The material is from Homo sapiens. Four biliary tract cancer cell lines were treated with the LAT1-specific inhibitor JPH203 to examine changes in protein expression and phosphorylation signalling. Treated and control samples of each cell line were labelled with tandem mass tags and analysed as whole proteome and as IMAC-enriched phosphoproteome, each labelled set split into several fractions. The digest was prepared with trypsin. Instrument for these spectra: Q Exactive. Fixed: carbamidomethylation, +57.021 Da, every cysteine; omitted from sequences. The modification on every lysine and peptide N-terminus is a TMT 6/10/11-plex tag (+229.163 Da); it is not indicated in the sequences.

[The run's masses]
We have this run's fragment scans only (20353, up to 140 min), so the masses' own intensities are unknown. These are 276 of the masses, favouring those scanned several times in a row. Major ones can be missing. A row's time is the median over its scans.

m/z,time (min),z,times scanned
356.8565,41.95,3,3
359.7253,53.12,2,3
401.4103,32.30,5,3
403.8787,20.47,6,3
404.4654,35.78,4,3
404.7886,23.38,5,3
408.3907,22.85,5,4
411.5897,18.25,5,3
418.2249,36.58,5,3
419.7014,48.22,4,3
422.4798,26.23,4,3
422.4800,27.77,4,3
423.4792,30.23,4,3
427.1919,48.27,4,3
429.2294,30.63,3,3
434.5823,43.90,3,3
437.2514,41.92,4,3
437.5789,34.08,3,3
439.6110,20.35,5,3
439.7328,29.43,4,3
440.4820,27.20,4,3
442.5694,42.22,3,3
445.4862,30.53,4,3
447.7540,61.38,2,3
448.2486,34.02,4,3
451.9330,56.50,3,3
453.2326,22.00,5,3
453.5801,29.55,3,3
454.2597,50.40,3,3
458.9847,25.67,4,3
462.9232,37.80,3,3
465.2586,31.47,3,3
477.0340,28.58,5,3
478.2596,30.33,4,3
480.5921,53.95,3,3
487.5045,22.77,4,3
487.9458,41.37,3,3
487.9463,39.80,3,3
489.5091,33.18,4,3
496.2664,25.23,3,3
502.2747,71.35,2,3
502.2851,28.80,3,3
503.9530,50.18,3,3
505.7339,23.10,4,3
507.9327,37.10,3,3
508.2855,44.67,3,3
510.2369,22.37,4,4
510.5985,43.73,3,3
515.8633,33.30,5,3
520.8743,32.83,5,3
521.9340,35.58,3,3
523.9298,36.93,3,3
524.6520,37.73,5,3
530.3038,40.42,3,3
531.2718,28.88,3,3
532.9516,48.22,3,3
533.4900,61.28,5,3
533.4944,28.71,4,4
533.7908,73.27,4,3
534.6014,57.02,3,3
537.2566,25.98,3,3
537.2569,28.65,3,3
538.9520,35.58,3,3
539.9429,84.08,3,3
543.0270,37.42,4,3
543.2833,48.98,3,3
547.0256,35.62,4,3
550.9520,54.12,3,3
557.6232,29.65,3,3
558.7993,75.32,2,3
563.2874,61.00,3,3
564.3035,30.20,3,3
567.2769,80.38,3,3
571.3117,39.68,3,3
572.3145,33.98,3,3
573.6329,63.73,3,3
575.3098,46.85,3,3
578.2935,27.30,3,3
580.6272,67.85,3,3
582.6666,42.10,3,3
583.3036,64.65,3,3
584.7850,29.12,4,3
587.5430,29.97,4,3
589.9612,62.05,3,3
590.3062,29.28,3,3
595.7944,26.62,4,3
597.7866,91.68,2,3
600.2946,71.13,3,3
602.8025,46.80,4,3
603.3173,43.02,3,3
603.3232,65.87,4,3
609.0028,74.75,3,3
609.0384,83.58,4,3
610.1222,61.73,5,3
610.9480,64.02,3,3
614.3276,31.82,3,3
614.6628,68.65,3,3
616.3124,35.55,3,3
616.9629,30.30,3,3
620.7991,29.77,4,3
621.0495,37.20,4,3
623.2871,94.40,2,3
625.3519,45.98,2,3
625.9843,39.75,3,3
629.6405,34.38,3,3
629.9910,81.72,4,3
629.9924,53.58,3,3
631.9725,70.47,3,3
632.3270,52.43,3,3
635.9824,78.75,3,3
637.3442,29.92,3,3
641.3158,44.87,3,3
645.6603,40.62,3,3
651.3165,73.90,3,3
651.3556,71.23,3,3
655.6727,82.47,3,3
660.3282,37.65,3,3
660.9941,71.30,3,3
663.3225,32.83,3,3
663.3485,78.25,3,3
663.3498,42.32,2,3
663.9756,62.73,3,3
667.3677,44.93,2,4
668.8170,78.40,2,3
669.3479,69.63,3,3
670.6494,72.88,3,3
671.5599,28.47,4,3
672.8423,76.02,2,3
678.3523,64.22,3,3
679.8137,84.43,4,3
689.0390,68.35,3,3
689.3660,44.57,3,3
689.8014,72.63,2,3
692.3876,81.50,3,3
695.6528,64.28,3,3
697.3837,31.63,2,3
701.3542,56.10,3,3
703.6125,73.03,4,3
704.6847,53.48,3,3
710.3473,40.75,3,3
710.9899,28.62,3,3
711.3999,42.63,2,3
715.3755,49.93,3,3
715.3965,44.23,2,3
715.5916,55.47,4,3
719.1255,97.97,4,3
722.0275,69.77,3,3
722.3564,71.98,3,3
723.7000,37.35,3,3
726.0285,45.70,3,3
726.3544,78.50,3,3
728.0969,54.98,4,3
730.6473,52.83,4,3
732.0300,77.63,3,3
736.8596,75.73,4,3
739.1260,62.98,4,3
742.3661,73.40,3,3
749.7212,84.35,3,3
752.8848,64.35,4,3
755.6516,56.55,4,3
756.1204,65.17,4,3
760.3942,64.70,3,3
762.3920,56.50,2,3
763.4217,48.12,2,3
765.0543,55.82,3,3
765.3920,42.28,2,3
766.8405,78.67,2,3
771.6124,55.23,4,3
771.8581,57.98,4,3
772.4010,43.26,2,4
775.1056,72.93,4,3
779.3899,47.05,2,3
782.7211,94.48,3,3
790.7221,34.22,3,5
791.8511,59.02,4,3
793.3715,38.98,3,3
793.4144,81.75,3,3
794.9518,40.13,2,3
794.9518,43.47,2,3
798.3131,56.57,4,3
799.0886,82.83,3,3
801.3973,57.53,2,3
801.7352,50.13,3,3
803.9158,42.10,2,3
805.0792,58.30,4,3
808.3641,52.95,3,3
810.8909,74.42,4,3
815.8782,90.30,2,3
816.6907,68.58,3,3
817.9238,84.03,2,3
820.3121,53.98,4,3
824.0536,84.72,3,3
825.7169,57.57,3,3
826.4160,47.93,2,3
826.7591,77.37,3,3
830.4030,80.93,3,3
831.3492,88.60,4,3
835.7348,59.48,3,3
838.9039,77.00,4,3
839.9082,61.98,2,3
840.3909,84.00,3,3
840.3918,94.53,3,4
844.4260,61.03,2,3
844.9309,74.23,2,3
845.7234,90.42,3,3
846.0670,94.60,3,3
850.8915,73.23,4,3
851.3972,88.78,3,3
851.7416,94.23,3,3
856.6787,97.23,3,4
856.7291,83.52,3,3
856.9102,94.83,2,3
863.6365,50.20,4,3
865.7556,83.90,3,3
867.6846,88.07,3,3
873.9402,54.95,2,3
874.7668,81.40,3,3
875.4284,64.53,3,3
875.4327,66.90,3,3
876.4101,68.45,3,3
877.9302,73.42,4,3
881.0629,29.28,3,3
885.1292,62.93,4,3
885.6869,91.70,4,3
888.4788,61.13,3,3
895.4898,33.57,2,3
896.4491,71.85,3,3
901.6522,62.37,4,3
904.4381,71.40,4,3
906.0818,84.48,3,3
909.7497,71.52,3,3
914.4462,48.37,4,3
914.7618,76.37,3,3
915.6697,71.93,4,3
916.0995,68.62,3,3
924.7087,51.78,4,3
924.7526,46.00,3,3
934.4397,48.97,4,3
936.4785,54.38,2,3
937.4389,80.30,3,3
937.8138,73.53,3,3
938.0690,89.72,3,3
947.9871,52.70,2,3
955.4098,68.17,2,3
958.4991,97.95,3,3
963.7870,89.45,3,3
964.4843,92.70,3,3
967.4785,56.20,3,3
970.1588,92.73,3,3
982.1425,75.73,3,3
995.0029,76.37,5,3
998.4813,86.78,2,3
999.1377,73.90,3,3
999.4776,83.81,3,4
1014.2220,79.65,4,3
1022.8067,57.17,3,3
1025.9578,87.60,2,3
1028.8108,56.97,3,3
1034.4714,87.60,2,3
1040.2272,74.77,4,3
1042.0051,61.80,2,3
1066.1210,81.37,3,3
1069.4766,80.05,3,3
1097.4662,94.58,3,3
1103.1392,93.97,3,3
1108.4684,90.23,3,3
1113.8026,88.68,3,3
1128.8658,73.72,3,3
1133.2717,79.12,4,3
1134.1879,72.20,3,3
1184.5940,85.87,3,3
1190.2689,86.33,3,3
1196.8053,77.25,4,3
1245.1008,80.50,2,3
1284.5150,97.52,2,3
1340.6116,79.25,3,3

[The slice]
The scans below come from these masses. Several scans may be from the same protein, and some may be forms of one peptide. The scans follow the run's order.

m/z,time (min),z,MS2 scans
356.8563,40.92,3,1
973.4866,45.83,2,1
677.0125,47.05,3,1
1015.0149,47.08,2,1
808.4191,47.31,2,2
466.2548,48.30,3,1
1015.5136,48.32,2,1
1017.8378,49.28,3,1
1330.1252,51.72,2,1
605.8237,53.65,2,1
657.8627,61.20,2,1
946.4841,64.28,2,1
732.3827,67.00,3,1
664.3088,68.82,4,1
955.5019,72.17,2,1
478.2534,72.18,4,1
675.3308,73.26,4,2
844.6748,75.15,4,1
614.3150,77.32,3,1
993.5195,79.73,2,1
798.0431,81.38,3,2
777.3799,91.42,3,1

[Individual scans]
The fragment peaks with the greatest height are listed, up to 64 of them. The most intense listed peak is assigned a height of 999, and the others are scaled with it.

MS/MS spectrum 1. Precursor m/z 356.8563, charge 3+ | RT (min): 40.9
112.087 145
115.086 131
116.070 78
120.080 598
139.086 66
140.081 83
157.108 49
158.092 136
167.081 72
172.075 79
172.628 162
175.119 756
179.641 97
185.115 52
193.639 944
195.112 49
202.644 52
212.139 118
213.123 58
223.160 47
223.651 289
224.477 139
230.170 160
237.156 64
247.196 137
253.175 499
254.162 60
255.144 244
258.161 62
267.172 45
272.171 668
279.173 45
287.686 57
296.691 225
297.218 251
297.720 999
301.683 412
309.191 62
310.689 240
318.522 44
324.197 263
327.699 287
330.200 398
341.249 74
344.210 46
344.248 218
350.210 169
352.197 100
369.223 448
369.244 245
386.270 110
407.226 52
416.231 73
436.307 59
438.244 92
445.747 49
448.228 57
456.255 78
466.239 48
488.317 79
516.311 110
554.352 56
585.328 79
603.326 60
Explained peaks: no ion series assigned
Top hit: unidentified

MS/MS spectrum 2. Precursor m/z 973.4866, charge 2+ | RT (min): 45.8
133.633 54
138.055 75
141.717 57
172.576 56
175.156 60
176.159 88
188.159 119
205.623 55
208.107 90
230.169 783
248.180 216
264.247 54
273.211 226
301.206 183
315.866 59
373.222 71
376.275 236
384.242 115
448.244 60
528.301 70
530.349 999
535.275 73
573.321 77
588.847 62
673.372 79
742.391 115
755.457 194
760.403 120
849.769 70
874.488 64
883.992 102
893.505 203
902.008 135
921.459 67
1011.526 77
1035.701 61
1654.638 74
Explained peaks: 376.275 [y1+ +K], 530.349 [y3+ +PG], 755.457 [y5+ +PQ], 301.206 [b1+ +A], 448.244 [b2+ +M(+15.99)], 535.275 [b3+ +S], 384.242 [b2-CH4SO+], 673.372 [b5-CH4SO+], 760.403 [b6-CH4SO+], 273.211 [a1+], 230.169 [cleaved tag]
Top hit: AM(+15.99)STTSISS(+79.97)PQPGK
Estimated confidence: 0.40
Alternatives: AM(+15.99)ST(+79.97)TSISSPQPGK [0.20]; AM(+15.99)STT(+79.97)SISSPQPGK [0.15]; AM(+15.99)STTS(+79.97)ISSPQPGK [0.10]
Source protein: Drebrin-like protein (DBNL, Q9UJU6), if the peptide is right

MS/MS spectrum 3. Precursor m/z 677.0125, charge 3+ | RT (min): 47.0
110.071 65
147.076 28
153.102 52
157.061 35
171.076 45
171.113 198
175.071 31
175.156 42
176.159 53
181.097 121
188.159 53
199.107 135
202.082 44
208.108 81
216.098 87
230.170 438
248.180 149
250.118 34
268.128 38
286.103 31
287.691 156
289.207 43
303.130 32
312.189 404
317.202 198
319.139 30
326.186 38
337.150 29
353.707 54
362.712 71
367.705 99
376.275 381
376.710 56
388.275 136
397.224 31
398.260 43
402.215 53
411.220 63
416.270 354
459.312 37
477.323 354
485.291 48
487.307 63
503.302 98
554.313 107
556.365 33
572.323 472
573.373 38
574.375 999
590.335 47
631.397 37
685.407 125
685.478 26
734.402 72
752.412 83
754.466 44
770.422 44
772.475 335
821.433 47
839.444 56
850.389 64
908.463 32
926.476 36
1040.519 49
Explained peaks: 376.275 [y1+ +K], 477.323 [y2+ +T], 574.375 [y3+ +P], 287.691 [y3++], 772.475 [y5+ +PT], 317.202 [b1+ +S], 416.270 [b2+ +V], 503.302 [b3+ +S], 459.312 [y2-H2O+], 556.365 [y3-H2O+], 754.466 [y5-H2O+], 398.260 [b2-H2O+], 485.291 [b3-H2O+], 572.323 [b4-H3PO4+], 770.422 [b6-H3PO4+], 850.389 [b6-H2O+], 289.207 [a1+], 388.275 [a2+], 147.076 [SS-CO internal], 157.061 [SS-H2O internal], 171.113 [PT-CO internal], 175.071 [SS internal], 181.097 [PT-H2O internal], 199.107 [PT internal], 202.082 [SN internal], 216.098 [NT internal], 303.130 [SNT internal], 230.170 [cleaved tag]
Top hit: SVSS(+79.97)PTSSNTPTPTK
Estimated confidence: 0.75
Alternatives: SVSSPT(+79.97)SSNTPTPTK [0.20]
Source protein: Cytospin-B (SPECC1, Q5M775)

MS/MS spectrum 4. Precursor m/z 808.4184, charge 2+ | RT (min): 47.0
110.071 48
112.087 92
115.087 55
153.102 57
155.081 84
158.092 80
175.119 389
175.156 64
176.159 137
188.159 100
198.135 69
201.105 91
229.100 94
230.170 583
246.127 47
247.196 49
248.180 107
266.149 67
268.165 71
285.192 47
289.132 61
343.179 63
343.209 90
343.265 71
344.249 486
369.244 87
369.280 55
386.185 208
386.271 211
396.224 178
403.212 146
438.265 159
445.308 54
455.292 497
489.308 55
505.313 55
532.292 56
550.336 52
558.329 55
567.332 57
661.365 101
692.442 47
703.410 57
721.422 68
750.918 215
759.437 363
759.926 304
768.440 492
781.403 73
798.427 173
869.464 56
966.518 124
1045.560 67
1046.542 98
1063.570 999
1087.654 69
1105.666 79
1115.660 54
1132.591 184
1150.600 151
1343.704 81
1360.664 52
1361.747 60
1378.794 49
Explained peaks: 175.119 [y1+ +R], 403.212 [y3+ +PM], 798.427 [y7+], 869.464 [y8+ +A], 966.518 [y9+ +P], 1063.570 [y10+ +P], 532.292 [y10++], 386.271 [b1+ +R], 158.092 [y1-NH3+], 289.132 [y2-NH3+], 386.185 [y3-NH3+], 781.403 [y7-NH3+], 1046.542 [y10-NH3+], 1132.591 [y11-H3PO4+], 455.292 [b2-H3PO4+], 1115.660 [b9-H3PO4+], 558.329 [b9-H3PO4++], 759.437 [parent-H3PO4++], 155.081 [PG internal], 201.105 [PM-CO internal], 229.100 [PM internal], 266.149 [PPA internal], 268.165 [PGL internal], 396.224 [PGLQ internal], 112.087 [immonium R-NH3], 230.170 [cleaved tag]
Top hit: RS(+79.97)PPAPGLQPMR
Estimated confidence: 0.99
Alternatives: none
Source protein: Fos-related antigen 2 (FOSL2, P15408)

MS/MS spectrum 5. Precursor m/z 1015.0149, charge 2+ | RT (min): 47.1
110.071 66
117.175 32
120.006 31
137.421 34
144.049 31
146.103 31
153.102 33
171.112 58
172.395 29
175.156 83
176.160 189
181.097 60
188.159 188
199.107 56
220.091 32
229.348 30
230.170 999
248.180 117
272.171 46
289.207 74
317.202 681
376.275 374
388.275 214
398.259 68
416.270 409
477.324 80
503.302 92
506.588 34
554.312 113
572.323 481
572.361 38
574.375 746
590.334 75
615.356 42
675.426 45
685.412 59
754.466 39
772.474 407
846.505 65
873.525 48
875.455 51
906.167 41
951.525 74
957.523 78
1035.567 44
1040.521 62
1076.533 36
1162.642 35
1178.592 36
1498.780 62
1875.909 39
Explained peaks: 376.275 [y1+ +K], 477.324 [y2+ +T], 574.375 [y3+ +P], 675.426 [y4+ +T], 772.474 [y5+ +P], 873.525 [y6+ +T], 317.202 [b1+ +S], 416.270 [b2+ +V], 503.302 [b3+ +S], 590.334 [b4+ +S], 754.466 [y5-H2O+], 398.259 [b2-H2O+], 572.323 [b4-H2O+], 289.207 [a1+], 388.275 [a2+], 171.112 [TP-CO internal], 181.097 [TP-H2O internal], 199.107 [TP internal], 230.170 [cleaved tag]
Top hit: SVSSPT(+79.97)SSNTPTPTK
Estimated confidence: 0.70
Alternatives: SVSS(+79.97)PTSSNTPTPTK [0.25]
Source protein: Cytospin-B (SPECC1, Q5M775)

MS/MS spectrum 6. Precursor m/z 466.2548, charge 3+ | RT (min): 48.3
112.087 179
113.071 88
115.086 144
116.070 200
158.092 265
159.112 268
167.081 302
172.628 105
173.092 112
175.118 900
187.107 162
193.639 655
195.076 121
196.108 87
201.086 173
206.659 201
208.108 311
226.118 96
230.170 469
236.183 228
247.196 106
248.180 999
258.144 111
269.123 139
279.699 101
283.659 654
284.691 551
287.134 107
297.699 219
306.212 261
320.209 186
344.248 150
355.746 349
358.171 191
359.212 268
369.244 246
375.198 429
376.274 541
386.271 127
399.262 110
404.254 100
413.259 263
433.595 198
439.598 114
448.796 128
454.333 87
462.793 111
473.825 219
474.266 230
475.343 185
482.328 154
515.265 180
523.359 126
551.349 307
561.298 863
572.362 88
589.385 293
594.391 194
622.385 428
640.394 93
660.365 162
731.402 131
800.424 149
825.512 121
Explained peaks: 175.118 [y1+ +R], 375.198 [y3+ +AE], 474.266 [y4+ +V], 561.298 [y5+ +S], 660.365 [y6+ +V], 731.402 [y7+ +A], 386.271 [b1+ +R], 193.639 [b1++], 158.092 [y1-NH3+], 287.134 [y2-NH3+], 358.171 [y3-NH3+], 800.424 [y8-H3PO4+], 482.328 [b2-NH3+], 284.691 [b3-H3PO4++], 320.209 [b4-H3PO4++], 825.512 [b6-H3PO4+], 413.259 [b6-H3PO4++], 462.793 [b7-H3PO4++], 433.595 [parent-H3PO4+++], 258.144 [AVS internal], 112.087 [immonium R-NH3], 230.170 [cleaved tag]
Top hit: RIS(+79.97)AVSVAER
Estimated confidence: 0.99
Alternatives: none
Source protein: ATP-dependent RNA helicase A (DHX9, Q08211)

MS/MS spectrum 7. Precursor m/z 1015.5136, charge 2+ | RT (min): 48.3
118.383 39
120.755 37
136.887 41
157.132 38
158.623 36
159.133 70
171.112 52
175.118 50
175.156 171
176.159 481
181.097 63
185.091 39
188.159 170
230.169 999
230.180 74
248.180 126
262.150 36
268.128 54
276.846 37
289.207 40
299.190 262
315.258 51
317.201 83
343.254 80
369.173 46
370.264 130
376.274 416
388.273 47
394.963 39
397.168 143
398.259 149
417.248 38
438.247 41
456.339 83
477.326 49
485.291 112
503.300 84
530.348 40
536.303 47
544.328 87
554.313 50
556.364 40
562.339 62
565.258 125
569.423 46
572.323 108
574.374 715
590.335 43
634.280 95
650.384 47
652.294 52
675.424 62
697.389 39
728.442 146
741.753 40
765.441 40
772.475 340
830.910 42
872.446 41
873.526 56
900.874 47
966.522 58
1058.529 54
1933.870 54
Explained peaks: 376.274 [y1+ +K], 477.326 [y2+ +T], 574.374 [y3+ +P], 675.424 [y4+ +T], 772.475 [y5+ +P], 873.526 [y6+ +T], 397.168 [b1+ +S(+79.97)], 556.364 [y3-H2O+], 398.259 [b2-H3PO4+], 485.291 [b3-H3PO4+], 565.258 [b3-H2O+], 572.323 [b4-H3PO4+], 652.294 [b4-H2O+], 1058.529 [b9-H3PO4+], 369.173 [a1+], 230.169 [cleaved tag]
Top hit: S(+79.97)VSSPTSSNTPTPTK picked at isotope +1
Estimated confidence: 0.85
Alternatives: SVSS(+79.97)PTSSNTPTPTK picked at isotope +1 [0.10]
Source protein: Cytospin-B (SPECC1, Q5M775)

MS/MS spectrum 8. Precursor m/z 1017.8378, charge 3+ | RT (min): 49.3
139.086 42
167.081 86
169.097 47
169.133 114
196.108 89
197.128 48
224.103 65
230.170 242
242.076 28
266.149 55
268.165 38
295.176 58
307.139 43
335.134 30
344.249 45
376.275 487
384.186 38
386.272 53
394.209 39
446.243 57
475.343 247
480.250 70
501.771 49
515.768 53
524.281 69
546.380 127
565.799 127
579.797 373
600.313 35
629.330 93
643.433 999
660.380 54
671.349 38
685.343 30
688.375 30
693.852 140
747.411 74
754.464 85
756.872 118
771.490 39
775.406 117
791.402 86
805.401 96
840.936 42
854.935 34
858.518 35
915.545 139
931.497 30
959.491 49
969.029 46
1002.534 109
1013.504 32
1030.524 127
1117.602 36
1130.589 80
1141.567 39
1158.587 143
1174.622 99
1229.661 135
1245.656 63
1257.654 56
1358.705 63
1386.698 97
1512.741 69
Explained peaks: 376.275 [y1+ +K], 475.343 [y2+ +V], 546.380 [y3+ +A], 643.433 [y4+ +P], 771.490 [y5+ +Q], 858.518 [y6+ +S], 915.545 [y7+ +G], 1117.602 [y9+ +SD], 1174.622 [y10+ +G], 1245.656 [y11+ +A], 386.272 [b1+ +R], 688.375 [b4+ +ACA], 775.406 [b5+ +S], 959.491 [b7+ +PS], 480.250 [b7++], 1030.524 [b8+ +A], 515.768 [b8++], 1158.587 [b9+ +Q], 579.797 [b9++], 1257.654 [b10+ +V], 629.330 [b10++], 1386.698 [b11+ +E], 693.852 [b11++], 754.464 [y5-NH3+], 600.313 [b3-NH3+], 671.349 [b4-NH3+], 1013.504 [b8-NH3+], 1141.567 [b9-NH3+], 685.343 [b11-NH3++], 1512.741 [b13-H3PO4+], 756.872 [b13-H3PO4++], 805.401 [b14-H3PO4++], 854.935 [b15-H3PO4++], 660.380 [a4+], 747.411 [a5+], 931.497 [a7+], 1002.534 [a8+], 1130.589 [a9+], 1229.661 [a10+], 1358.705 [a11+], 169.097 [PA internal], 169.133 [PV-CO internal], 197.128 [PV internal], 268.165 [PVA internal], 384.186 [PSAQ internal], 230.170 [cleaved tag]
Top hit: RACASPSAQVEGS(+79.97)PVAGSDGSQPAVK
Estimated confidence: 0.99
Alternatives: none
Source protein: Leucine-rich repeat and WD repeat-containing protein 1 (LRWD1, Q9UFC0)

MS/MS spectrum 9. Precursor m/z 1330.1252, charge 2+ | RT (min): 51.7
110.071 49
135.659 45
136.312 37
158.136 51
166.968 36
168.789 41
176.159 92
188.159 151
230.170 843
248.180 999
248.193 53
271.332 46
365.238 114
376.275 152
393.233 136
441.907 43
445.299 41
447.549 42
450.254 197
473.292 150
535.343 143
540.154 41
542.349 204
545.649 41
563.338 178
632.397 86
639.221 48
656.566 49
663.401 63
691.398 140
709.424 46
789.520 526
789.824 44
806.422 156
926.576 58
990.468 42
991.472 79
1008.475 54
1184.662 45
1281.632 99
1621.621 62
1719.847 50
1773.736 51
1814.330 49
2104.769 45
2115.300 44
Explained peaks: no ion series assigned
Top hit: unassigned

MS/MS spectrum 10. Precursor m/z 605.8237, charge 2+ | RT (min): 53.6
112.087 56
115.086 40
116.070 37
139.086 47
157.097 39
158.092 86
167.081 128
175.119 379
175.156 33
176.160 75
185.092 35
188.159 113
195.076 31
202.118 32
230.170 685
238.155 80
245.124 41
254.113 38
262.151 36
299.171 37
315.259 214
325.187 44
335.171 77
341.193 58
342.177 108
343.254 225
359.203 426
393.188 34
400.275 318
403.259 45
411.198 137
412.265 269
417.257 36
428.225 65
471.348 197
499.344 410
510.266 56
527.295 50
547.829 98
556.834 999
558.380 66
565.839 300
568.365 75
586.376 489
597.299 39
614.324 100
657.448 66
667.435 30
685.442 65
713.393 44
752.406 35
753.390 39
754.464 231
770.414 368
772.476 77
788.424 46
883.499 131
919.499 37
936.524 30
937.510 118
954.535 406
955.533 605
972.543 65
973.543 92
Explained peaks: 175.119 [y1+ +R], 262.151 [y2+ +S], 359.203 [y3+ +P], 343.254 [b1+ +L], 400.275 [b2+ +G], 499.344 [b3+ +V], 586.376 [b4+ +S], 685.442 [b5+ +V], 158.092 [y1-NH3+], 245.124 [y2-NH3+], 341.193 [y3-H2O+], 342.177 [y3-NH3+], 428.225 [y4-H3PO4+], 527.295 [y5-H3PO4+], 614.324 [y6-H3PO4+], 713.393 [y7-H3PO4+], 770.414 [y8-H3PO4+], 568.365 [b4-H2O+], 667.435 [b5-H2O+], 754.464 [b6-H3PO4+], 315.259 [a1+], 471.348 [a3+], 558.380 [a4+], 657.448 [a5+], 556.834 [parent-H3PO4++], 157.097 [GV internal], 167.081 [PS-H2O internal], 185.092 [PS internal], 112.087 [immonium R-NH3], 230.170 [cleaved tag]
Top hit: LGVSVS(+79.97)PSR
Estimated confidence: 0.99
Alternatives: none
Source protein: Zinc finger CCCH domain-containing protein 18 (ZC3H18, Q86VM9)

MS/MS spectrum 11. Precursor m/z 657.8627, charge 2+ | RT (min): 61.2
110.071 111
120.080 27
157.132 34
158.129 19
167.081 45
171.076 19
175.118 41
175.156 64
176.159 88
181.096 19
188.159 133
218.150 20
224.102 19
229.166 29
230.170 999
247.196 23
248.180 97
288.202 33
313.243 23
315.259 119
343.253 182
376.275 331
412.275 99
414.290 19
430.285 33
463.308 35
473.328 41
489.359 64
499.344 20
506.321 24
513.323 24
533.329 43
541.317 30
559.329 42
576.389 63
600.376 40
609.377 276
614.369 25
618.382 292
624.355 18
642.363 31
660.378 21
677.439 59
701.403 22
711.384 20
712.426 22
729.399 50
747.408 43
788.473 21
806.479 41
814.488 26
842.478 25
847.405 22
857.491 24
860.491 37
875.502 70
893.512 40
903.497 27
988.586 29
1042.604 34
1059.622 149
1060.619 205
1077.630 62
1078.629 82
Explained peaks: no ion series assigned
Top hit: no peptide assigned

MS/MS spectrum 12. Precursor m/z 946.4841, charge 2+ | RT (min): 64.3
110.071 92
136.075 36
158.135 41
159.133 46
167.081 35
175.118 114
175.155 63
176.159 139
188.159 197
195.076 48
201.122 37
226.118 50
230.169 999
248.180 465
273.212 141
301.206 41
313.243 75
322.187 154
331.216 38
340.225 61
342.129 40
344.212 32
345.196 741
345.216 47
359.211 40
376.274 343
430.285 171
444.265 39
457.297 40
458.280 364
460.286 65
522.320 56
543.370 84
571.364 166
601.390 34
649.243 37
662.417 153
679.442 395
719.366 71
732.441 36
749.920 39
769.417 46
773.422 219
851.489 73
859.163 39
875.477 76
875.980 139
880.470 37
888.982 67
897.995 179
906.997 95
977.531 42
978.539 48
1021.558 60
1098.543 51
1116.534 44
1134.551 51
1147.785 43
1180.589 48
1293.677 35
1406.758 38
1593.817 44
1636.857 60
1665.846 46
Explained peaks: 376.274 [y1+ +K], 679.442 [y3+ +FR], 851.489 [y5+ +GD], 345.196 [b1+ +D], 458.280 [b2+ +I], 571.364 [b3+ +I], 773.422 [b5+ +SD], 662.417 [y3-NH3+], 1021.558 [y7-H3PO4+], 430.285 [a2+], 543.370 [a3+], 230.169 [cleaved tag]
Top hit: DIISDT(+79.97)SGDFRK
Estimated confidence: 0.55
Alternatives: DIISDTS(+79.97)GDFRK [0.45]
Source protein: Annexin A2 (ANXA2, P07355) (or a close relative)

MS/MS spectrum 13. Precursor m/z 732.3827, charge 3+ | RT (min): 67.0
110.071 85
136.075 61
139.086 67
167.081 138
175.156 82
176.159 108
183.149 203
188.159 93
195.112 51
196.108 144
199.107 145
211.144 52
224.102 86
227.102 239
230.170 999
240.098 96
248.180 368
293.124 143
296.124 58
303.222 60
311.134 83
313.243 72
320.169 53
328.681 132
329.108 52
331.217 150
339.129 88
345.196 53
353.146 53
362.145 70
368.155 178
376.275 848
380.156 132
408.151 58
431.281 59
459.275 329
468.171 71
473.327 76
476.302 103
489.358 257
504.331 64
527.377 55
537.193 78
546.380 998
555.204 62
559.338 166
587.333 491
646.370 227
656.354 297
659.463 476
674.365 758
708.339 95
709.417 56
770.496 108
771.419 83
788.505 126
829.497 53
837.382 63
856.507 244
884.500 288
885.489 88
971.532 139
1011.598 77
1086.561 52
Explained peaks: 376.275 [y1+ +K], 489.358 [y2+ +I], 546.380 [y3+ +G], 659.463 [y4+ +L], 788.505 [y5+ +E], 331.217 [b1+ +T], 459.275 [b2+ +Q], 587.333 [b3+ +Q], 674.365 [b4+ +S], 771.419 [b5+ +P], 884.500 [b6+ +I], 971.532 [b7+ +S], 1086.561 [b8+ +N(+0.98)], 770.496 [y5-H2O+], 1011.598 [y8-H3PO4+], 656.354 [b4-H2O+], 303.222 [a1+], 431.281 [a2+], 559.338 [a3+], 646.370 [a4+], 856.507 [a6+], 183.149 [PI-CO internal], 199.107 [PE-CO internal], 211.144 [PI internal], 227.102 [PE internal], 230.170 [cleaved tag]
Top hit: TQQSPISN(+0.98)GS(+79.97)PELGIK
Estimated confidence: 0.90
Alternatives: none
Source protein: ETS-related transcription factor Elf-2 (ELF2, Q15723)

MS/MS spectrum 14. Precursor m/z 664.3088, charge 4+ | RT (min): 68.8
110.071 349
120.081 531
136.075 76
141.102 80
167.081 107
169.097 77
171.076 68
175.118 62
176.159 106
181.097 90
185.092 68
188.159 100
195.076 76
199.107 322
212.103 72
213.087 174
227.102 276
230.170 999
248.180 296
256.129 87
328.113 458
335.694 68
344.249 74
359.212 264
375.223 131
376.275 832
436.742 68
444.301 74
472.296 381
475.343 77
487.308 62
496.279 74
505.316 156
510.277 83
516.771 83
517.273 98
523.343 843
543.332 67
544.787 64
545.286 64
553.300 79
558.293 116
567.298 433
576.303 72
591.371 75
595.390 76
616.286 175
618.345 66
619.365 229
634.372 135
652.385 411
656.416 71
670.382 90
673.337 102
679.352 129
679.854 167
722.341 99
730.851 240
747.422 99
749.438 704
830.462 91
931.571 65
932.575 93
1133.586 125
Explained peaks: 376.275 [y1+ +K], 523.343 [y2+ +F], 652.385 [y3+ +E], 749.438 [y4+ +P], 375.223 [y4++], 616.286 [b8++], 634.372 [y3-H2O+], 670.382 [b4-H3PO4+], 335.694 [b4-H3PO4++], 436.742 [b6-H3PO4++], 510.277 [b7-H3PO4++], 1133.586 [b8-H3PO4+], 567.298 [b8-H3PO4++], 673.337 [b10-H3PO4++], 730.851 [b11-H3PO4++], 185.092 [PD-CO internal], 199.107 [EP-CO internal], 212.103 [NP internal], 213.087 [PD internal], 227.102 [EP internal], 328.113 [PDD internal], 120.081 [immonium F], 230.170 [cleaved tag]
Top hit: RSQS(+79.97)TTFNPDDMSEPEFK
Estimated confidence: 0.65
Alternatives: RS(+79.97)QSTTFNPDDMSEPEFK [0.20]; RSQSTT(+79.97)FNPDDMSEPEFK [0.05]; RSQST(+79.97)TFNPDDMSEPEFK [0.05]
Source protein: Liprin-beta-1 (PPFIBP1, Q86W92)

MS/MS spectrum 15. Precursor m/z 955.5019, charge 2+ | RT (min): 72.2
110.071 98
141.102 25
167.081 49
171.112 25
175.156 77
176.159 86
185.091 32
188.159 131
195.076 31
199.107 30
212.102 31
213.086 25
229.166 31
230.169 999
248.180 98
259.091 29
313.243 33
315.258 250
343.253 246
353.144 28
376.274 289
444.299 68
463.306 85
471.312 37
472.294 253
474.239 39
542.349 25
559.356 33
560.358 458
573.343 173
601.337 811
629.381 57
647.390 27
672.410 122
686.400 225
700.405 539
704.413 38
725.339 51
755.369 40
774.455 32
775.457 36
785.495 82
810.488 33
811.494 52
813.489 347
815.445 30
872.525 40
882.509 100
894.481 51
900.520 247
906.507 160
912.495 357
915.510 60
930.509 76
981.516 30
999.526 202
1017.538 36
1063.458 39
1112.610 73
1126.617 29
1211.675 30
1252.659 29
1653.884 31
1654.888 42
Explained peaks: 376.274 [y1+ +K], 463.306 [y2+ +S], 560.358 [y3+ +P], 343.253 [b1+ +I], 472.294 [b2+ +E], 601.337 [b3+ +E], 700.405 [b4+ +V], 813.489 [b5+ +L], 900.520 [b6+ +S], 1126.617 [b8+ +PE], 542.349 [y3-H2O+], 629.381 [y4-H3PO4+], 686.400 [y5-H3PO4+], 815.445 [y6-H3PO4+], 912.495 [y7-H3PO4+], 999.526 [y8-H3PO4+], 1112.610 [y9-H3PO4+], 1211.675 [y10-H3PO4+], 882.509 [b6-H2O+], 1252.659 [b10-H3PO4+], 315.258 [a1+], 444.299 [a2+], 573.343 [a3+], 672.410 [a4+], 785.495 [a5+], 872.525 [a6+], 906.507 [parent-H3PO4++], 167.081 [SP-H2O internal], 185.091 [SP internal], 259.091 [EE internal], 230.169 [cleaved tag]
Top hit: IEEVLSPEGS(+79.97)PSK
Estimated confidence: 0.98
Alternatives: none
Source protein: Gamma-adducin (ADD3, Q9UEY8)

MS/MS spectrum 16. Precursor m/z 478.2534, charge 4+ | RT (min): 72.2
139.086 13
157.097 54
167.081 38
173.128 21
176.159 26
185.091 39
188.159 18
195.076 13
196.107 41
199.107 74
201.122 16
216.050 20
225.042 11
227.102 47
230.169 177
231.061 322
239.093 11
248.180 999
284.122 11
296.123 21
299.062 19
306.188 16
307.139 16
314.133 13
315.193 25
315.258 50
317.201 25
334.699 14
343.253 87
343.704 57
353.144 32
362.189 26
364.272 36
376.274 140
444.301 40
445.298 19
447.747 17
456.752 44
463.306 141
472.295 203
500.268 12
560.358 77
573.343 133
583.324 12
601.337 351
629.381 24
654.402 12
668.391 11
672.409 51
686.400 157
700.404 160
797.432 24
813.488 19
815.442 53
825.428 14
Same neutral mass as scan 15, in a different charge state and at about the same time. The peaks in common include scan 15's b1+, b2+, b3+, b4+, b5+, y1+, y2+ and y3+.
Explained peaks: 376.274 [y1+ +K], 463.306 [y2+ +S], 560.358 [y3+ +P], 343.253 [b1+ +I], 472.295 [b2+ +E], 601.337 [b3+ +E], 700.404 [b4+ +V], 813.488 [b5+ +L], 445.298 [y2-H2O+], 629.381 [y4-H3PO4+], 315.193 [y4-H3PO4++], 686.400 [y5-H3PO4+], 343.704 [y5-H3PO4++], 815.442 [y6-H3PO4+], 456.752 [y7-H3PO4++], 500.268 [y8-H3PO4++], 583.324 [b3-H2O+], 315.258 [a1+], 444.301 [a2+], 573.343 [a3+], 672.409 [a4+], 157.097 [SP-CO internal], 167.081 [SP-H2O internal], 173.128 [LS-CO internal], 185.091 [SP internal], 199.107 [PE-CO internal], 201.122 [LS internal], 227.102 [PE internal], 284.122 [PEG internal], 296.123 [SPE-H2O internal], 314.133 [SPE internal], 230.169 [cleaved tag]
Top hit: IEEVLSPEGS(+79.97)PSK
Estimated confidence: 0.99
Alternatives: none
Source protein: Gamma-adducin (ADD3, Q9UEY8)

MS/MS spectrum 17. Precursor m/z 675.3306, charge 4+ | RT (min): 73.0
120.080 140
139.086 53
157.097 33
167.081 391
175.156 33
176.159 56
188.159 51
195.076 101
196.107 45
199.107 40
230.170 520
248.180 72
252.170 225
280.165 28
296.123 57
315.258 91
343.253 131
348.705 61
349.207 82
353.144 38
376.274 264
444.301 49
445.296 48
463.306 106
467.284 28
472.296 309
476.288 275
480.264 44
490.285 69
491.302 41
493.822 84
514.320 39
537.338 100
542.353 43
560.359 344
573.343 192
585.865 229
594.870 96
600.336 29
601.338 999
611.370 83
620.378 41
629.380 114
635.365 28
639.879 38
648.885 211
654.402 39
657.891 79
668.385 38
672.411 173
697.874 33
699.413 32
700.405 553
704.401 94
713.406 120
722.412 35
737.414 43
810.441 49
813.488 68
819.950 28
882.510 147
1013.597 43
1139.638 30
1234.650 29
Relative to scan 15, the neutral mass is about 788.30 Da heavier. Recurring here: that scan's b1+, b2+, b3+, b4+, b5+, y1+, y2+ and y3+.
Explained peaks: 376.274 [y1+ +K], 463.306 [y2+ +S], 560.359 [y3+ +P], 343.253 [b1+ +I], 472.296 [b2+ +E], 601.338 [b3+ +E], 700.405 [b4+ +V], 813.488 [b5+ +L], 445.296 [y2-H2O+], 542.353 [y3-H2O+], 629.380 [y4-H3PO4+], 493.822 [y5-H3PO4++], 537.338 [y6-H3PO4++], 585.865 [y7-H3PO4++], 697.874 [y9-H3PO4++], 882.510 [b6-H3PO4+], 315.258 [a1+], 444.301 [a2+], 573.343 [a3+], 672.411 [a4+], 230.170 [cleaved tag]
Top hit: IEEVLS(+79.97)PEGS(+79.97)PSKS(+79.97)PSK
Estimated confidence: 0.98
Alternatives: none
Source protein: Gamma-adducin (ADD3, Q9UEY8)

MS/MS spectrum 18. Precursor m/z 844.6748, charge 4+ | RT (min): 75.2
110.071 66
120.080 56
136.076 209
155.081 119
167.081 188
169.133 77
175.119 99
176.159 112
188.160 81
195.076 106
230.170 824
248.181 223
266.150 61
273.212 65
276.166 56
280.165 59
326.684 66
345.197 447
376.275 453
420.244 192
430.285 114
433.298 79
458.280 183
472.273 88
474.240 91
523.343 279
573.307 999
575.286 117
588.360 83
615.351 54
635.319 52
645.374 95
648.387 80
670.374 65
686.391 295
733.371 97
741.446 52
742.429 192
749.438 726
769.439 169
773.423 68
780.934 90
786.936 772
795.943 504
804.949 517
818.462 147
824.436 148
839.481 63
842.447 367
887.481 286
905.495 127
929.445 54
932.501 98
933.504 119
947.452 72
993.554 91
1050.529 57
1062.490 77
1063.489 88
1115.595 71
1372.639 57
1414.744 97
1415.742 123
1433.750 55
Explained peaks: 376.275 [y1+ +K], 588.360 [y3+ +PD], 645.374 [y4+ +G], 742.429 [y5+ +P], 839.481 [y6+ +P], 420.244 [y6++], 993.554 [y8+ +PG], 474.240 [b2+ +ED], 575.286 [b3+ +T], 947.452 [b7+], 929.445 [b7-H2O+], 230.170 [cleaved tag]
Top hit: EDTPTSSLDSLSS(+79.97)PSPVTTAVPGPPGPDK picked at isotope +1
Estimated confidence: 0.25
Alternatives: EDTPTSSLDSLSSPS(+79.97)PVTTAVPGPPGPDK picked at isotope +1 [0.20]; EDTPTSSLDS(+79.97)LSSPSPVTTAVPGPPGPDK picked at isotope +1 [0.20]; EDTPTSSLDSLS(+79.97)SPSPVTTAVPGPPGPDK picked at isotope +1 [0.05]
Source protein: Rho GTPase-activating protein 10 (ARHGAP10, A1A4S6), if the peptide is right

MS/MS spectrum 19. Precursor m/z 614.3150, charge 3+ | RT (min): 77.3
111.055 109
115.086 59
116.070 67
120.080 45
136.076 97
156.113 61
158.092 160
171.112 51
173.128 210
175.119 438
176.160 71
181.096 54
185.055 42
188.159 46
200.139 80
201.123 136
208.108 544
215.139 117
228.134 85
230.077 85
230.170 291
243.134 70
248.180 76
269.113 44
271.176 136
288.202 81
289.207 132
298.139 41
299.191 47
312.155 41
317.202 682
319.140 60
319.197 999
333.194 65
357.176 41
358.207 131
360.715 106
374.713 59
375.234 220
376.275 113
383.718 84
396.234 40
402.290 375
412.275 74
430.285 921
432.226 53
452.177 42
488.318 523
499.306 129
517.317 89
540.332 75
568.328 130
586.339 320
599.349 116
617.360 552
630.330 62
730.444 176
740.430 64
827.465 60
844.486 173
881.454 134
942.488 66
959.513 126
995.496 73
Explained peaks: 175.119 [y1+ +R], 288.202 [y2+ +L], 375.234 [y3+ +S], 488.318 [y4+ +L], 617.360 [y5+ +E], 730.444 [y6+ +L], 844.486 [y7+ +N], 959.513 [y8+ +D], 317.202 [b1+ +S], 430.285 [b2+ +L], 517.317 [b3+ +S], 158.092 [y1-NH3+], 271.176 [y2-NH3+], 358.207 [y3-NH3+], 599.349 [y5-H2O+], 827.465 [y7-NH3+], 942.488 [y8-NH3+], 412.275 [b2-H2O+], 499.306 [b3-H2O+], 586.339 [b4-H3PO4+], 289.207 [a1+], 402.290 [a2+], 173.128 [LS-CO internal], 200.139 [NL-CO internal], 201.123 [LS internal], 215.139 [LE-CO internal], 228.134 [NL internal], 230.077 [DN internal], 243.134 [LE internal], 357.176 [NLE internal], 230.170 [cleaved tag]
Top hit: SLSS(+79.97)PTDNLELSLR
Estimated confidence: 0.95
Alternatives: none
Source protein: ARF GTPase-activating protein GIT1 (GIT1, Q9Y2X7)

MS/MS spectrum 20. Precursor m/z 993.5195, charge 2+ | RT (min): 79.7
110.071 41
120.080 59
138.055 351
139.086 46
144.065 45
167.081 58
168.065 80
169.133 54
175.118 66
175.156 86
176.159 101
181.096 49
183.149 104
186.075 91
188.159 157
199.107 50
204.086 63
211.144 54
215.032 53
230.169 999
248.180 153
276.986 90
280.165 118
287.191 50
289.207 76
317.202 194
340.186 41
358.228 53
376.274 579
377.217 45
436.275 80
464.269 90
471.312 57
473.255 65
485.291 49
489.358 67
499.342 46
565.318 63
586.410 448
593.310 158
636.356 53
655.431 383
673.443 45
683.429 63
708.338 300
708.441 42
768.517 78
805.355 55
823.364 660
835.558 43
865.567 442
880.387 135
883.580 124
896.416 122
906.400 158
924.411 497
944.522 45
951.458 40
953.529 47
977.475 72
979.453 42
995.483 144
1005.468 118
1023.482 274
Explained peaks: 376.274 [y1+ +K], 489.358 [y2+ +L], 586.410 [y3+ +P], 317.202 [b1+ +S], 464.269 [b2+ +F], 593.310 [b3+ +E], 708.338 [b4+ +D], 823.364 [b5+ +D], 924.411 [b6+ +T], 1023.482 [b7+ +V], 655.431 [y4-H3PO4+], 768.517 [y5-H3PO4+], 865.567 [y6-H3PO4+], 805.355 [b5-H2O+], 906.400 [b6-H2O+], 1005.468 [b7-H2O+], 289.207 [a1+], 436.275 [a2+], 565.318 [a3+], 896.416 [a6+], 995.483 [a7+], 944.522 [parent-H3PO4++], 183.149 [PL-CO internal], 211.144 [PL internal], 120.080 [immonium F], 230.169 [cleaved tag]
Top hit: SFEDDTVPLS(+79.97)PLK
Estimated confidence: 0.99
Alternatives: none
Source protein: Gamma-adducin (ADD3, Q9UEY8)

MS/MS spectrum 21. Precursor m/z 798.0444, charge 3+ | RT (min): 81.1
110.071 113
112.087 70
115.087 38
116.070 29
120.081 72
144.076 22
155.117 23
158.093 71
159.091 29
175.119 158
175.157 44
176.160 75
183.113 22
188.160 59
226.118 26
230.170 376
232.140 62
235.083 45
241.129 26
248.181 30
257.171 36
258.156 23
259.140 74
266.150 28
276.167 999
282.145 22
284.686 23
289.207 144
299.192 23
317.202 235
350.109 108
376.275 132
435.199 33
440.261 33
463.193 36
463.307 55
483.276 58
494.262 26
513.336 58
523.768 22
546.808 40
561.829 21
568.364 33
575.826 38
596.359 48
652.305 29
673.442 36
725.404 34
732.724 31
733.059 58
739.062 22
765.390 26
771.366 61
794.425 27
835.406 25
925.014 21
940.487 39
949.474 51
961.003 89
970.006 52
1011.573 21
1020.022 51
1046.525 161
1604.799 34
Explained peaks: 175.119 [y1+ +R], 276.167 [y2+ +T], 652.305 [y6+], 765.390 [y7+ +L], 949.474 [y9+ +PS], 1046.525 [y10+ +P], 523.768 [y10++], 317.202 [b1+ +S], 158.093 [y1-NH3+], 258.156 [y2-H2O+], 259.140 [y2-NH3+], 483.276 [b3-H3PO4+], 596.359 [b4-H3PO4+], 725.404 [b5-H3PO4+], 289.207 [a1+], 282.145 [PPS internal], 112.087 [immonium R-NH3], 120.081 [immonium F], 230.170 [cleaved tag]
Top hit: SPS(+79.97)LES(+79.97)LSRPPSLGFGDTR
Estimated confidence: 0.50
Alternatives: SPS(+79.97)LESLS(+79.97)RPPSLGFGDTR [0.35]
Source protein: Cytospin-B (SPECC1, Q5M775)

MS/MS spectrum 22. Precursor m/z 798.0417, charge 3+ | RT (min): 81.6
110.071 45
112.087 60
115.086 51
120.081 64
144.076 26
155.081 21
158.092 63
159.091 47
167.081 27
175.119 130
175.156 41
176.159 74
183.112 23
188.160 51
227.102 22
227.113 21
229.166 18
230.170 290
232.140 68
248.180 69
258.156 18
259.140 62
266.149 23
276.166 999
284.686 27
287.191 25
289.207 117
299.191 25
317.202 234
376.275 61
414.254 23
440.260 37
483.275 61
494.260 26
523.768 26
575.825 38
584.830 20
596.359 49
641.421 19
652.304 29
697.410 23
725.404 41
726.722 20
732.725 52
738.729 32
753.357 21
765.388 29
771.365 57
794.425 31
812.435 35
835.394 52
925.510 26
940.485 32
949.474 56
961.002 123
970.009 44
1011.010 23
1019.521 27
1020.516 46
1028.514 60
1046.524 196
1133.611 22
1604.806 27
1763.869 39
Explained peaks: 175.119 [y1+ +R], 276.166 [y2+ +T], 652.304 [y6+], 765.388 [y7+ +L], 949.474 [y9+ +PS], 1046.524 [y10+ +P], 523.768 [y10++], 317.202 [b1+ +S], 414.254 [b2+ +P], 158.092 [y1-NH3+], 258.156 [y2-H2O+], 259.140 [y2-NH3+], 835.394 [y8-NH3+], 1028.514 [y10-H2O+], 483.275 [b3-H3PO4+], 596.359 [b4-H3PO4+], 725.404 [b5-H3PO4+], 812.435 [b6-H3PO4+], 925.510 [b7-H3PO4+], 289.207 [a1+], 112.087 [immonium R-NH3], 120.081 [immonium F], 230.170 [cleaved tag]
Top hit: SPS(+79.97)LESLS(+79.97)RPPSLGFGDTR
Estimated confidence: 0.95
Alternatives: none
Source protein: Cytospin-B (SPECC1, Q5M775)

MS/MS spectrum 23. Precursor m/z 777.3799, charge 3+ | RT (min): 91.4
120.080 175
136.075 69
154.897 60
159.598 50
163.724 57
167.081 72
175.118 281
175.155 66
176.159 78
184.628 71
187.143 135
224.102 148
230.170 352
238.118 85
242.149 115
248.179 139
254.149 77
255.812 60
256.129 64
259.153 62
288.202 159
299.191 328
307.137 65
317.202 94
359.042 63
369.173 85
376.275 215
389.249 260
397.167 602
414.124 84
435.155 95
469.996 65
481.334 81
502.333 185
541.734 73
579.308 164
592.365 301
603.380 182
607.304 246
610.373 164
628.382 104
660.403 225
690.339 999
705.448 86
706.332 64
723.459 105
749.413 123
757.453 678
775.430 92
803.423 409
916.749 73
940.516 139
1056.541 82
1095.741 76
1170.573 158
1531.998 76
Explained peaks: 175.118 [y1+ +R], 288.202 [y2+ +L], 389.249 [y3+ +T], 502.333 [y4+ +L], 603.380 [y5+ +T], 660.403 [y6+ +G], 757.453 [y7+ +P], 397.167 [b1+ +S(+79.97)], 607.304 [b3+ +PL], 940.516 [y9-H3PO4+], 1170.573 [y11-H3PO4+], 610.373 [b4-H3PO4+], 690.339 [b4-H2O+], 723.459 [b5-H3PO4+], 803.423 [b5-H2O+], 369.173 [a1+], 579.308 [a3+], 238.118 [PGT-H2O internal], 242.149 [LQ internal], 256.129 [PGT internal], 230.170 [cleaved tag]
Top hit: S(+79.97)PLTILQDDNS(+79.97)PGTLTLR
Estimated confidence: 0.99
Alternatives: none
Source protein: Cell division cycle-associated protein 3 (CDCA3, Q99618)

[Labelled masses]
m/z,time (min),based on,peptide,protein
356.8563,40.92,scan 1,unknown,-
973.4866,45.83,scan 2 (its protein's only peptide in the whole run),AM(+15.99)STTSISS(+79.97)PQPGK (only a guess),"DBNL, if the peptide is right (rests on one peptide)"
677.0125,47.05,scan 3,SVSS(+79.97)PTSSNTPTPTK (site uncertain),SPECC1
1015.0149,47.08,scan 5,SVSSPT(+79.97)SSNTPTPTK (site uncertain),SPECC1
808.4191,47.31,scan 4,RS(+79.97)PPAPGLQPMR,FOSL2
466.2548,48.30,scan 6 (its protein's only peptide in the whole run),RIS(+79.97)AVSVAER,DHX9 (rests on one peptide)
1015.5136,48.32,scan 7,S(+79.97)VSSPTSSNTPTPTK picked at isotope +1 (site uncertain),SPECC1
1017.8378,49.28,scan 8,RACASPSAQVEGS(+79.97)PVAGSDGSQPAVK,LRWD1
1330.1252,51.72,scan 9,unknown,-
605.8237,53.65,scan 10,LGVSVS(+79.97)PSR,ZC3H18
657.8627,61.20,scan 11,unknown,-
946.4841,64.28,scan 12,DIISDT(+79.97)SGDFRK (site uncertain),ANXA2 (or a close relative)
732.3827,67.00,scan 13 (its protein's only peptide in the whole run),TQQSPISN(+0.98)GS(+79.97)PELGIK,ELF2 (rests on one peptide)
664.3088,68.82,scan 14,RSQS(+79.97)TTFNPDDMSEPEFK (site uncertain),PPFIBP1
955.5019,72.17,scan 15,IEEVLSPEGS(+79.97)PSK,ADD3
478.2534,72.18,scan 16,IEEVLSPEGS(+79.97)PSK,ADD3
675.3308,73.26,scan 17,IEEVLS(+79.97)PEGS(+79.97)PSKS(+79.97)PSK,ADD3
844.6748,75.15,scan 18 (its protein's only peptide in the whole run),EDTPTSSLDSLSS(+79.97)PSPVTTAVPGPPGPDK picked at isotope +1 (only a guess),"ARHGAP10, if the peptide is right (rests on one peptide)"
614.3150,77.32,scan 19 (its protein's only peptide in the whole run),SLSS(+79.97)PTDNLELSLR,GIT1 (rests on one peptide)
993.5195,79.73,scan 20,SFEDDTVPLS(+79.97)PLK,ADD3
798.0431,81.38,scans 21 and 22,SPS(+79.97)LESLS(+79.97)RPPSLGFGDTR,SPECC1
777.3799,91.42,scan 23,S(+79.97)PLTILQDDNS(+79.97)PGTLTLR,CDCA3

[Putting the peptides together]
- Scans 3, 5, 7, 21 and 22: 2 peptides of Cytospin-B (SPECC1, Q5M775). These scans cover residues 131-145 and 912-930 of its 1068 residues.
- Scans 15, 16, 17 and 20: 3 peptides of Gamma-adducin (ADD3, Q9UEY8). These scans cover residues 414-426 and 668-684 of its 706 residues.